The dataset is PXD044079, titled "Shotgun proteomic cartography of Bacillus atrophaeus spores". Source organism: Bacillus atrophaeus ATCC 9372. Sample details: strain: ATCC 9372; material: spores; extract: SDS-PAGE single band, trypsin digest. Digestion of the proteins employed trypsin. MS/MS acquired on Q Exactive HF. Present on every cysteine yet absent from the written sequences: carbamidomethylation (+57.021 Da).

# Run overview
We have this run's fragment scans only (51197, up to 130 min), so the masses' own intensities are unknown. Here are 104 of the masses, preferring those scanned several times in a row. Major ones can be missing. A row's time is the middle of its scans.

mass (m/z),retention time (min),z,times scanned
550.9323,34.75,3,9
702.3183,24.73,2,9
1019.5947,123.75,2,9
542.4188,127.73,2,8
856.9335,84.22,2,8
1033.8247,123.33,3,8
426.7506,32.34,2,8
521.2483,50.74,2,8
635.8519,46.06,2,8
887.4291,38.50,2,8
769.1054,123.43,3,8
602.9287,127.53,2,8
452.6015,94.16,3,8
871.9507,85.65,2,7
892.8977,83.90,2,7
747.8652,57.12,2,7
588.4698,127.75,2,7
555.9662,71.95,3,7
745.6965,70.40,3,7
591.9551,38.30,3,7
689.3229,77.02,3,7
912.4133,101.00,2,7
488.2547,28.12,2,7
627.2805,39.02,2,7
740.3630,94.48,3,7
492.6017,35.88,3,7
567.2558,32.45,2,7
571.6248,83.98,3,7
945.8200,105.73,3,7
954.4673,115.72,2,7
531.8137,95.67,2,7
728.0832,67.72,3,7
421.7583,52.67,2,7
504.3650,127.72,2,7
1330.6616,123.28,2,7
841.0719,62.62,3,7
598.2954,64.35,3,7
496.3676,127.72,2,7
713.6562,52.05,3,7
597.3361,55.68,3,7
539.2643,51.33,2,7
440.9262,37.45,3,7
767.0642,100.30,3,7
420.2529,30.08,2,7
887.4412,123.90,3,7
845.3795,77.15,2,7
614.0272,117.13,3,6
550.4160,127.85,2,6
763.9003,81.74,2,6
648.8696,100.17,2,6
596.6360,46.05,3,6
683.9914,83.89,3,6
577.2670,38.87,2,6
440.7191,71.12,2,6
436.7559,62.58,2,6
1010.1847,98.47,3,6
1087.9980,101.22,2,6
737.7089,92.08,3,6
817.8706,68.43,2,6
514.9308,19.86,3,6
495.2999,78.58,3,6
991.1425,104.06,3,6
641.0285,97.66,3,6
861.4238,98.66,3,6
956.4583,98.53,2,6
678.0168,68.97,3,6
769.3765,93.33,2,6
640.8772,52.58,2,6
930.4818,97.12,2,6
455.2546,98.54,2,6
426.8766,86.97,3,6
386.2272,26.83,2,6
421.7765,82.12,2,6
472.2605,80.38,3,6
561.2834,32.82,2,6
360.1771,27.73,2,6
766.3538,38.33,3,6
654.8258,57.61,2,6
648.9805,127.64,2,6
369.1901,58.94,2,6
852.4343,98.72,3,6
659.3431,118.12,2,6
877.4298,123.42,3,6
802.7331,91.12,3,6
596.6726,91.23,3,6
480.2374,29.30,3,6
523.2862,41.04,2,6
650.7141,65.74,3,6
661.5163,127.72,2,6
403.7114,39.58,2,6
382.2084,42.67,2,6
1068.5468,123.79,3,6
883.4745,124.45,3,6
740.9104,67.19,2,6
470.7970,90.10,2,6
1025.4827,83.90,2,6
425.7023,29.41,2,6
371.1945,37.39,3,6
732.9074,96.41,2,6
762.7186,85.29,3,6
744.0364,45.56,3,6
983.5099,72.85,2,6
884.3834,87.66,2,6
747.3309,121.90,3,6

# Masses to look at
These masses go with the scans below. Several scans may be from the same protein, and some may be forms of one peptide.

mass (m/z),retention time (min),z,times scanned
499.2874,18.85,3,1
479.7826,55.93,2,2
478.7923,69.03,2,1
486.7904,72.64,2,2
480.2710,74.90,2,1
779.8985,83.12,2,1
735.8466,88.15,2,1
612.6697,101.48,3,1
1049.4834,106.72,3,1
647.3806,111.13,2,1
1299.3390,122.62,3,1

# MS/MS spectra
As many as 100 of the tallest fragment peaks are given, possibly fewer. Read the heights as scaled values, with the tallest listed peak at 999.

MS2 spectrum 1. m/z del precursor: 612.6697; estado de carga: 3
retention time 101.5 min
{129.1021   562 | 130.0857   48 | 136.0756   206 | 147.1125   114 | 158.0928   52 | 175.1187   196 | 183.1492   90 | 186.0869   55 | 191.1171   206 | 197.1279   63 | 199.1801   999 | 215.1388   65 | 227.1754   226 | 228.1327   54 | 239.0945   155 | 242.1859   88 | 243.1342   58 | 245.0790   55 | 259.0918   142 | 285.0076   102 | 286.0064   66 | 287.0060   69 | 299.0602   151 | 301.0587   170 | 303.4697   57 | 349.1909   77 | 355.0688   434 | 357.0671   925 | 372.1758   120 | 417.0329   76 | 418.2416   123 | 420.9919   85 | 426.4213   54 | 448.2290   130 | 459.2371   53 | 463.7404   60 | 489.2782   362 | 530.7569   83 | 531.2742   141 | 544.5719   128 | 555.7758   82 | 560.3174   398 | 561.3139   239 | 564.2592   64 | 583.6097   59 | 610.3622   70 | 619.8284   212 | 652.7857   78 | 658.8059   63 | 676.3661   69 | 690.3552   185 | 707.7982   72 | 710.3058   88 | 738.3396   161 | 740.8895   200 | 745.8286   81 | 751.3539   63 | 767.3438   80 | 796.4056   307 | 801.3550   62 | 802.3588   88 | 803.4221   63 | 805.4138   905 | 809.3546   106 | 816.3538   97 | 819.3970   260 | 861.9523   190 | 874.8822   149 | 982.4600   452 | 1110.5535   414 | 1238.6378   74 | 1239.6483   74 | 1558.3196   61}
Peptide candidates:
1) LIEEIKKYEELWSR	0.99
Source protein: Cyclic-di-AMP phosphodiesterase (BATR1942_18350, A0ABM5M329)
Peak assignments:
ion	m/z
imm. Y	136.0756
y1-NH3	158.0928
y1	175.1187
a2	199.1801
int IE-CO	215.1388
b2	227.1754
int IK	242.1859
int IE	243.1342
int EE	259.0918
int IEE	372.1758
y3	448.2290
y8^2+	555.7758
y4	561.3139
y9^2+	619.8284
y10^2+	676.3661
y5	690.3552
y11^2+	740.8895
y12-H2O^2+	796.4056
y12^2+	805.4138
y6	819.3970
y13^2+	861.9523
y7	982.4600
y8	1110.5535
y9	1238.6378
y9 isotope	1239.6483

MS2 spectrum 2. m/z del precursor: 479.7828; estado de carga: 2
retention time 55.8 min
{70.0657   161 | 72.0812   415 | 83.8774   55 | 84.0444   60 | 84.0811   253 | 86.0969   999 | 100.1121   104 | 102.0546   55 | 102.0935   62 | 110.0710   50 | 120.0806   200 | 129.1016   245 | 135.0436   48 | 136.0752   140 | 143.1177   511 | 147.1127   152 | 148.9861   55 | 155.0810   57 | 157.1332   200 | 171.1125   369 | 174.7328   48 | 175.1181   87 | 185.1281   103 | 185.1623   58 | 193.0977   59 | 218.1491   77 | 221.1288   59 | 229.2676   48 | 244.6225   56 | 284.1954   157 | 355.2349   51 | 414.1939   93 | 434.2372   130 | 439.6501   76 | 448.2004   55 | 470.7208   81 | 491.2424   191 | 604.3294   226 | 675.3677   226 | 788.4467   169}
Peptide candidates:
1) AVLAIGTDAK	0.99
Source protein: Cell shape-determining protein MreB (mreB, A0ABN3Z7E3)
Peak assignments:
ion	m/z
imm. V	72.0812
imm. K-NH3	84.0811
imm. L/I	86.0969
y1-H2O	129.1016
a2	143.1177
y1	147.1127
int LA-CO	157.1332
b2	171.1125
int LA	185.1281
y2	218.1491
b3	284.1954
b4	355.2349
y5	491.2424
y6	604.3294
y7	675.3677
y8	788.4467

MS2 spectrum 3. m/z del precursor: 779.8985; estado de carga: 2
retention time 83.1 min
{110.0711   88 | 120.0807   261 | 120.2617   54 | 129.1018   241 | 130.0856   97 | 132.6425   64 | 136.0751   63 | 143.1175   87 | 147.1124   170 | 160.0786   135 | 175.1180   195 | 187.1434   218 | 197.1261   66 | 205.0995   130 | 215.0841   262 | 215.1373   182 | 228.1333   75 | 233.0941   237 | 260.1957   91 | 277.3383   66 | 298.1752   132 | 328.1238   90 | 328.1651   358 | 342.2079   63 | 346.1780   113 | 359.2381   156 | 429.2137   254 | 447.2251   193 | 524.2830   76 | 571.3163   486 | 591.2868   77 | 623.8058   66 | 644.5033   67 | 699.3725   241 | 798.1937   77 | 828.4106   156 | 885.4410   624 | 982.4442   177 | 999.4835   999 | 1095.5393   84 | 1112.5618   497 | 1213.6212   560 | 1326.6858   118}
Peptide candidates:
1) MTITLNGEQPDAIR	0.99
Source protein: Probable tRNA sulfurtransferase (thiI, A0ABM5M066)
Peak assignments:
ion	m/z
y1	175.1180
int TI-CO	187.1434
int TI-H2O	197.1261
a2	205.0995
b2-H2O	215.0841
int TI	215.1373
int LN	228.1333
b2	233.0941
b3-H2O	328.1651
y3-NH3	342.2079
b3	346.1780
y3	359.2381
b4-H2O	429.2137
b4	447.2251
y5	571.3163
y6	699.3725
y7	828.4106
y8	885.4410
y9-NH3	982.4442
y9	999.4835
y10-NH3	1095.5393
y10	1112.5618
y11	1213.6212
y12	1326.6858

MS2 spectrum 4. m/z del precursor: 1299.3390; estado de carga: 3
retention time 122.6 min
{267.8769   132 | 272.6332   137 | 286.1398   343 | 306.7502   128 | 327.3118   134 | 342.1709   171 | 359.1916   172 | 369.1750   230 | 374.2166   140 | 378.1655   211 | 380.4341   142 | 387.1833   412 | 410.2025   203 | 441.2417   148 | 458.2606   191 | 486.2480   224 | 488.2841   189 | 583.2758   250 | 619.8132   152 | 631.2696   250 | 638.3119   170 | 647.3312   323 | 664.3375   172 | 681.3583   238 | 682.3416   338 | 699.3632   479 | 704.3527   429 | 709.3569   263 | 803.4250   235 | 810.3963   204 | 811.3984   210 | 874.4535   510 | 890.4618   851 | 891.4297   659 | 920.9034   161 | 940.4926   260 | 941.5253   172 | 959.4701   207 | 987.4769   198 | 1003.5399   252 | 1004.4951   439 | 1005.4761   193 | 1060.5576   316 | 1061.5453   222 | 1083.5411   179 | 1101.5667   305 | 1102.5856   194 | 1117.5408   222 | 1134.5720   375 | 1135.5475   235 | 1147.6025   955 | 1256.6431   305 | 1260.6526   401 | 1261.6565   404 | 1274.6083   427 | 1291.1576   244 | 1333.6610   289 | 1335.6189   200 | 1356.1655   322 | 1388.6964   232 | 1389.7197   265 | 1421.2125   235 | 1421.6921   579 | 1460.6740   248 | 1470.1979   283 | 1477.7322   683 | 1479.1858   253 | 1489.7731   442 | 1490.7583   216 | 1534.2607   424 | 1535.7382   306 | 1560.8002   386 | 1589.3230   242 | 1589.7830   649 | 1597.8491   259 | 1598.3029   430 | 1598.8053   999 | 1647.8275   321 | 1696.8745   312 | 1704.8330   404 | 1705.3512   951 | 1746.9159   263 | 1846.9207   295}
Peptide candidates:
1) SLGEVNVQIIMEALEGGGHLTNAATQLSGISVSEALER selected as M+2	0.99
Source protein: Cyclic-di-AMP phosphodiesterase (BATR1942_18350, A0ABM5M329)
Peak assignments:
ion	m/z
int GEV	286.1398
a4	359.1916
b4-H2O	369.1750
b4	387.1833
int VNVQ	441.2417
a5	458.2606
b5	486.2480
y4	488.2841
b6-NH3	583.2758
b7-H2O	681.3583
b7-NH3	682.3416
b7	699.3632
y6	704.3527
y7	803.4250
b8-NH3	810.3963
b8-NH3 isotope	811.3984
y8	890.4618
b9	940.4926
b19-NH3^2+	959.4701
y9	1003.5399
y10	1060.5576
y23^2+	1134.5720
y11	1147.6025
y12	1260.6526
y12 isotope	1261.6565
y26^2+	1291.1576
y28^2+	1421.2125
y29^2+	1477.7322
y14	1489.7731
y30^2+	1534.2607
y15	1560.8002
y31-H2O^2+	1589.3230
y31-NH3^2+	1589.7830
y31^2+	1598.3029
y31^2+ isotope	1598.8053
y32^2+	1647.8275
y33^2+	1704.8330
y18	1846.9207

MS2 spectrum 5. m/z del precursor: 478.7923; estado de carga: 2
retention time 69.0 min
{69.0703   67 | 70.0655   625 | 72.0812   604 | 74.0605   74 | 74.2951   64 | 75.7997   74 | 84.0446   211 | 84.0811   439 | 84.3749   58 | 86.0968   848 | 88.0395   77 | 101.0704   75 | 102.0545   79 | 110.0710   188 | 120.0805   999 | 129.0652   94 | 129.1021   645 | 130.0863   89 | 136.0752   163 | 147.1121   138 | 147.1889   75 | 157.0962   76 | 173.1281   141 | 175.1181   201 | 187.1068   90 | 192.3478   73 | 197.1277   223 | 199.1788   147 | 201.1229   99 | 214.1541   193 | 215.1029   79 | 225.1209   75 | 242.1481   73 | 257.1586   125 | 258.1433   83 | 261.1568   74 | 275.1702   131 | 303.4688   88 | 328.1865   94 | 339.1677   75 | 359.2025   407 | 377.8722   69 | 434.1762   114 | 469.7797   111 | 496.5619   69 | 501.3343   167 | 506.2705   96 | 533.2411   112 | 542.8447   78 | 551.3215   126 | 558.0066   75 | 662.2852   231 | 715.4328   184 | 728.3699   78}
Peptide candidates:
1) QIDVLLQK	0.95
Source protein: Acetylornithine deacetylase (BATR1942_05470, A0ABM5LW98)
Peak assignments:
ion	m/z
imm. V	72.0812
imm. Q-NH3	84.0446
imm. K-NH3	84.0811
imm. L/I	86.0968
imm. D	88.0395
a1	101.0704
y1-H2O	129.1021
y1-NH3	130.0863
y1	147.1121
a2	214.1541
b2-NH3	225.1209
b2	242.1481
y2-H2O	257.1586
y2-NH3	258.1433
y2	275.1702
int IDV	328.1865
b3-H2O	339.1677
precursor-H2O^2+	469.7797
y4	501.3343
b5-H2O	551.3215
y6	715.4328

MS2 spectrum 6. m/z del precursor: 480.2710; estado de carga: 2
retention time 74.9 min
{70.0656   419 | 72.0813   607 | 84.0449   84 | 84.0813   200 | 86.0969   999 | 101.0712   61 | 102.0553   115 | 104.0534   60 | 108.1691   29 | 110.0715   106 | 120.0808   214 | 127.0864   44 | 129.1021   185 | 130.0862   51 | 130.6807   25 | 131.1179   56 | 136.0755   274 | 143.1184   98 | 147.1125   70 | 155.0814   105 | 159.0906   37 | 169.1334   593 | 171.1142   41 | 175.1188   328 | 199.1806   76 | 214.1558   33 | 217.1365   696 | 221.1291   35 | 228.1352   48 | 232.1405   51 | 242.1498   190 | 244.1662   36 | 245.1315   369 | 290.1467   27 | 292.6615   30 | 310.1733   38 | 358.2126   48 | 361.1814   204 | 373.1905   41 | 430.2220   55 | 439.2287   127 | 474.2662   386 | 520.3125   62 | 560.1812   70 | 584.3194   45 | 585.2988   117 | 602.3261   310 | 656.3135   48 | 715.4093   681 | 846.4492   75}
Peptide candidates:
1) LMLQIADR	0.99
Source protein: Probable tRNA sulfurtransferase (thiI, A0ABM5M066)
Peak assignments:
ion	m/z
imm. Q-NH3	84.0449
imm. L/I	86.0969
imm. Q	101.0712
imm. M	104.0534
y1	175.1188
int LQ-CO	214.1558
a2	217.1365
int LQ	242.1498
b2	245.1315
y2	290.1467
y5-H2O^2+	292.6615
b3	358.2126
y3	361.1814
int MLQ	373.1905
y4	474.2662
y5-H2O	584.3194
y5-NH3	585.2988
y5	602.3261
y6	715.4093
y7	846.4492

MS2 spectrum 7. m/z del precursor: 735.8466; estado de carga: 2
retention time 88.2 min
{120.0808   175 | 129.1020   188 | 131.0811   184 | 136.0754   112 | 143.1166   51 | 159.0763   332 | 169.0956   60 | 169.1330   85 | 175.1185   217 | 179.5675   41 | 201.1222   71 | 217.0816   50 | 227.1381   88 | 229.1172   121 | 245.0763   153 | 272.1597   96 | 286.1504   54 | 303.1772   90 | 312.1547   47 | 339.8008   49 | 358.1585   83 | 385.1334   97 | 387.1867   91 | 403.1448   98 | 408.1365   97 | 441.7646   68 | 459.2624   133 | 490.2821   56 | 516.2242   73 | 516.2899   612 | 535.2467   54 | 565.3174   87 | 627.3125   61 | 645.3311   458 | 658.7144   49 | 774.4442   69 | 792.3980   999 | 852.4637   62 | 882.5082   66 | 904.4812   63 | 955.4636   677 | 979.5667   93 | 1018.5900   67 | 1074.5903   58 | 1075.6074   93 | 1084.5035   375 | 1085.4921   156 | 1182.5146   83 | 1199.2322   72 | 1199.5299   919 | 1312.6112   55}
Peptide candidates:
1) SAIDEYFEGGVQR	0.99
Source protein: Cyclic-di-AMP phosphodiesterase (BATR1942_18350, A0ABM5M329)
Peak assignments:
ion	m/z
imm. F	120.0808
a2	131.0811
imm. Y	136.0754
b2	159.0763
y1	175.1185
int ID-CO	201.1222
int DE-CO	217.0816
int ID	229.1172
int DE	245.0763
b3	272.1597
y2-NH3	286.1504
y2	303.1772
int IDE	358.1585
b4	387.1867
int DEY	408.1365
y4	459.2624
b5	516.2242
y5	516.2899
y6	645.3311
y7	792.3980
y8	955.4636
y9	1084.5035
y10-NH3	1182.5146
y10	1199.5299
y11	1312.6112

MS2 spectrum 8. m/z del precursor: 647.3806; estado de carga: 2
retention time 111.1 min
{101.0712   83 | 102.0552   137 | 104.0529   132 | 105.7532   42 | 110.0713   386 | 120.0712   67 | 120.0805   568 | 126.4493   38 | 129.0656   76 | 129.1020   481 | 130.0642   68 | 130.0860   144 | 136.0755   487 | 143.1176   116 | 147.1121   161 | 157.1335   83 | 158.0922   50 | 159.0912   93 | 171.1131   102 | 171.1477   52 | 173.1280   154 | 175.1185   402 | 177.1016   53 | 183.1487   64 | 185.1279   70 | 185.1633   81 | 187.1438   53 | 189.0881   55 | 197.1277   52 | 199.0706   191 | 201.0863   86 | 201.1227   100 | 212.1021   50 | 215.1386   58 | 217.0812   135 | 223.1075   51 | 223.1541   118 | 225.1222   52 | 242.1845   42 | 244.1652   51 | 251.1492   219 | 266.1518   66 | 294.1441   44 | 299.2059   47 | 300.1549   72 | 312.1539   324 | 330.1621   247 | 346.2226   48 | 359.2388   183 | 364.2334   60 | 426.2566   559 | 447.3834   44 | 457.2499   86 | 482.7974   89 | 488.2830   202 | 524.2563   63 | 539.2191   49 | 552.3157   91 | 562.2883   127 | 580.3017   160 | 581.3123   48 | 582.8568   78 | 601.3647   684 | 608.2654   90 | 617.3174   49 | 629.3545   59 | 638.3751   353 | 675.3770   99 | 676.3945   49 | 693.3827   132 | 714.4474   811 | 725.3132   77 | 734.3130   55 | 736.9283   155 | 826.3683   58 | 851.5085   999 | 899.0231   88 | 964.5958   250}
Peptide candidates:
1) ESLLHILEAIR	0.99
Source protein: Cell shape-determining protein MreB (mreB, A0ABN3Z7E3)
Peak assignments:
ion	m/z
a1	102.0552
imm. H	110.0713
int AI-CO	157.1335
y1-NH3	158.0922
int SL-CO	173.1280
y1	175.1185
int AI	185.1279
a2	189.0881
b2-H2O	199.0706
int EA	201.0863
int SL	201.1227
b2	217.0812
int LH-CO	223.1541
int LH	251.1492
b3-H2O	312.1539
b3	330.1621
y3	359.2388
int LLH	364.2334
y7^2+	426.2566
y8^2+	482.7974
y4	488.2830
a5	552.3157
b5	580.3017
y10^2+	582.8568
y5	601.3647
precursor-H2O^2+	638.3751
b6-H2O	675.3770
b6	693.3827
y6	714.4474
y7	851.5085
y8	964.5958

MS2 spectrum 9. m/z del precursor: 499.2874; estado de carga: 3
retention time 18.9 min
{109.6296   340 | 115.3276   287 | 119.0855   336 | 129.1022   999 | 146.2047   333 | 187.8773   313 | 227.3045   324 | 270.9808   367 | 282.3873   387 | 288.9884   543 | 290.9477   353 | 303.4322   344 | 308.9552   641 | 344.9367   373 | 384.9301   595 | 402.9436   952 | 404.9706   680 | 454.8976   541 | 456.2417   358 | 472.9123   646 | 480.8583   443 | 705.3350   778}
Peptide candidates: no peptide assigned

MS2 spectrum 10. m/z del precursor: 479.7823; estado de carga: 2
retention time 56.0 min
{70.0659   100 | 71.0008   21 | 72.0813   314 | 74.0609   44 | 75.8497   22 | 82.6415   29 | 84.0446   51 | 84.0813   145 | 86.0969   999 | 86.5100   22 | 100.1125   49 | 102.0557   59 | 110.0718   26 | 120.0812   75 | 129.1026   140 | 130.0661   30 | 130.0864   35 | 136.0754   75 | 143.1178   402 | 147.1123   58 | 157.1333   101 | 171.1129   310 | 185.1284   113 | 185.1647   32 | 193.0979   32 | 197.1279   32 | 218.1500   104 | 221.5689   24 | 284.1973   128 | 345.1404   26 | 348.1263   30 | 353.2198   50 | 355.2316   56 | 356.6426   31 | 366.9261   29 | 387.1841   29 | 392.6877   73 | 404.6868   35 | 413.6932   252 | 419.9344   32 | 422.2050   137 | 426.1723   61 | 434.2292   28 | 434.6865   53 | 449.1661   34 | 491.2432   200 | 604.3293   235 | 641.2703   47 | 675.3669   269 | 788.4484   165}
The same precursor as scan 2 and at about the same time. The peaks in common include scan 2's b3, b4, y1, y2, y5, y6, y7 and y8.
Peptide candidates:
1) AVLAIGTDAK	0.99
Source protein: Cell shape-determining protein MreB (mreB, A0ABN3Z7E3)
Peak assignments:
ion	m/z
imm. V	72.0813
imm. T	74.0609
imm. K-NH3	84.0813
imm. L/I	86.0969
y1-H2O	129.1026
y1-NH3	130.0864
a2	143.1178
y1	147.1123
int LA-CO	157.1333
b2	171.1129
int LA	185.1284
y2	218.1500
b3	284.1973
int GTDA	345.1404
b4	355.2316
int IGTD	387.1841
y4	434.2292
y5	491.2432
y6	604.3293
y7	675.3669
y8	788.4484

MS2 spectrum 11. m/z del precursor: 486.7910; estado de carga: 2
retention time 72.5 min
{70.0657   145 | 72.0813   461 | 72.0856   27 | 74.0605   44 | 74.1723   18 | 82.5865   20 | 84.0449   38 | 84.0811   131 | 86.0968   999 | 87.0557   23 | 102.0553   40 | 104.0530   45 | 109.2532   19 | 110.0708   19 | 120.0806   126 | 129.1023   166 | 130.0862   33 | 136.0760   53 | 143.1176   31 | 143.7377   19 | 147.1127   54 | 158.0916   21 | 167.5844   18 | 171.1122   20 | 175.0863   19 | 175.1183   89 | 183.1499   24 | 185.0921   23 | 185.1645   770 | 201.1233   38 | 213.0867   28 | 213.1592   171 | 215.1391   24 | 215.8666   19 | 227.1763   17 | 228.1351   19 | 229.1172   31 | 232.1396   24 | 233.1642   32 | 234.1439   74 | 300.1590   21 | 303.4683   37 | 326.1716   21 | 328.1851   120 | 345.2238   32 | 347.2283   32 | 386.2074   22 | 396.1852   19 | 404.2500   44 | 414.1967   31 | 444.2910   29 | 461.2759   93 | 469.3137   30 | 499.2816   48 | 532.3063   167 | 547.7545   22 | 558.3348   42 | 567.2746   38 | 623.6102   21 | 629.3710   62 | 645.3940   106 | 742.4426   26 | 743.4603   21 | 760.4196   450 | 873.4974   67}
Peptide candidates:
1) VIDLAGGLSK	0.99
Source protein: Probable tRNA sulfurtransferase (thiI, A0ABM5M066)
Peak assignments:
ion	m/z
imm. V	72.0813
imm. K-NH3	84.0811
imm. L/I	86.0968
y1-H2O	129.1023
y1-NH3	130.0862
int GL-CO	143.1176
y1	147.1127
int GL	171.1122
a2	185.1645
int LS	201.1233
b2	213.1592
int GGL	228.1351
int ID	229.1172
y2	234.1439
b3	328.1851
y3	347.2283
y4	404.2500
y5	461.2759
y6	532.3063
y7	645.3940
y8	760.4196
y9	873.4974

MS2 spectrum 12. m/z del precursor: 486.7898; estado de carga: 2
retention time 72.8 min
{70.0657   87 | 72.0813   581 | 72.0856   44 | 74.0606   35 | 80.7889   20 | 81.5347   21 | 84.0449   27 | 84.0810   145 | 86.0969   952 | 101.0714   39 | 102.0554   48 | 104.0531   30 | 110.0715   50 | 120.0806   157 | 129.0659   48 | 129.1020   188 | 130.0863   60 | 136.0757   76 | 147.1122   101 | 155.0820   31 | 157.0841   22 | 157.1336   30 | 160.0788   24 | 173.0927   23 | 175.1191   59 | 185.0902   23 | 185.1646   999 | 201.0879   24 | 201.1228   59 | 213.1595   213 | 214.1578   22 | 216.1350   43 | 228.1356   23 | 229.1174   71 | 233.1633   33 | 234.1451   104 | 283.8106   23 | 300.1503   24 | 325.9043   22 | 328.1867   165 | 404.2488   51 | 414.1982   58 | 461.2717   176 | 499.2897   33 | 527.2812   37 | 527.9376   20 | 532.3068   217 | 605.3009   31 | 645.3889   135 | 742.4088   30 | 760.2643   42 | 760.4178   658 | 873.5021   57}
Same precursor as scan 11 and at about the same time. The peaks in common include that scan's y1, y2, y4, y5, y6, y7, y8 and y9.
Peptide candidates:
1) VIDLAGGLSK	0.99
Source protein: Probable tRNA sulfurtransferase (thiI, A0ABM5M066)
Peak assignments:
ion	m/z
imm. V	72.0813
imm. K-NH3	84.0810
imm. L/I	86.0969
int AG-CO	101.0714
int AG	129.0659
y1-H2O	129.1020
y1-NH3	130.0863
y1	147.1122
a2	185.1646
int LS	201.1228
b2	213.1595
y2-H2O	216.1350
int GGL	228.1356
int ID	229.1174
y2	234.1451
b3	328.1867
y4	404.2488
y5	461.2717
y6	532.3068
y7	645.3889
y8-H2O	742.4088
y8	760.4178
y9	873.5021

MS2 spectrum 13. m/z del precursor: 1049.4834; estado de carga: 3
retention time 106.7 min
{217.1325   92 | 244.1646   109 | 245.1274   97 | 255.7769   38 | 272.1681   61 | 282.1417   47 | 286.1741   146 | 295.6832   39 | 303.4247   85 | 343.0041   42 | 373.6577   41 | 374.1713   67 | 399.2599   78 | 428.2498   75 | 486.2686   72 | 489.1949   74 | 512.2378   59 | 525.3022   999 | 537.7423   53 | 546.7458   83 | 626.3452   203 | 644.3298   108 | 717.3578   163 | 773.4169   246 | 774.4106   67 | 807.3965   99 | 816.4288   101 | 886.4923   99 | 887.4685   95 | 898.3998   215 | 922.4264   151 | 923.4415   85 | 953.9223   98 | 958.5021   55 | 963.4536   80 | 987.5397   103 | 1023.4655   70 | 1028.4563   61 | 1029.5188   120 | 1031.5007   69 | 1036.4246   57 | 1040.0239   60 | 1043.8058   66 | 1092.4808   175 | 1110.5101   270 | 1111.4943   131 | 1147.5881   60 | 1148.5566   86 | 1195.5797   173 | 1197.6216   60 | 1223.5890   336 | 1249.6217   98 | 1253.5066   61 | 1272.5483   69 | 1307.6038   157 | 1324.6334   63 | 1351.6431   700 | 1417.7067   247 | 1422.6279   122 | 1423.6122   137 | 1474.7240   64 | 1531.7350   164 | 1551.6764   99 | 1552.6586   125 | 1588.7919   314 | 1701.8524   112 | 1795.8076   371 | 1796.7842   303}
Peptide candidates:
1) SREIGTYDTSIQPFEDCCTIFTPPSPK	0.99
Source protein: Probable tRNA sulfurtransferase (thiI, A0ABM5M066)
Peak assignments:
ion	m/z
int PF-CO	217.1325
y2	244.1646
int PF	245.1274
int PPS	282.1417
int PFE	374.1713
y4	428.2498
b4	486.2686
int PFED	489.1949
b9^2+	512.2378
y5	525.3022
b10-H2O^2+	546.7458
y6	626.3452
b6	644.3298
y7	773.4169
b7	807.3965
y8	886.4923
y15^2+	898.3998
b8	922.4264
y16-NH3^2+	953.9223
y9	987.5397
b9	1023.4655
precursor-NH3^3+	1043.8058
b10-H2O	1092.4808
b10	1110.5101
y10	1147.5881
b11	1223.5890
y11	1307.6038
b12	1351.6431
y12	1422.6279
y13	1551.6764
y15	1795.8076

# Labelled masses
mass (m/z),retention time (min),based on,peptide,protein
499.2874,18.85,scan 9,unknown,-
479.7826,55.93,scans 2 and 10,AVLAIGTDAK,mreB
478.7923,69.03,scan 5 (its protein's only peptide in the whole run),QIDVLLQK,Acetylornithine deacetylase (A0ABM5LW98) (rests on one peptide)
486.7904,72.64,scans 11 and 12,VIDLAGGLSK,thiI
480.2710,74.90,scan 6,LMLQIADR,thiI
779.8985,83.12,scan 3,MTITLNGEQPDAIR,thiI
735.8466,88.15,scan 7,SAIDEYFEGGVQR,Cyclic-di-AMP phosphodiesterase (A0ABM5M329)
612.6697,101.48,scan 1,LIEEIKKYEELWSR,Cyclic-di-AMP phosphodiesterase (A0ABM5M329)
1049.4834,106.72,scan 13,SREIGTYDTSIQPFEDCCTIFTPPSPK,thiI
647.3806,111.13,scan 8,ESLLHILEAIR,mreB
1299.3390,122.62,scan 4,SLGEVNVQIIMEALEGGGHLTNAATQLSGISVSEALER selected as M+2,Cyclic-di-AMP phosphodiesterase (A0ABM5M329)

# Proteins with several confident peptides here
- Scans 1, 4 and 7: 3 peptides of Cyclic-di-AMP phosphodiesterase (BATR1942_18350, A0ABM5M329). These scans cover residues 386-399, 607-644 and 647-659 of its 659 residues.
- Scans 2, 8 and 10: 2 peptides of Cell shape-determining protein MreB (mreB, A0ABN3Z7E3). These scans cover residues 41-50 and 253-263 of its 335 residues.
- Scans 3, 6, 11, 12 and 13: 4 peptides of Probable tRNA sulfurtransferase (thiI, A0ABM5M066). These scans cover residues 50-63, 223-232, 267-274 and 328-354 of its 401 residues.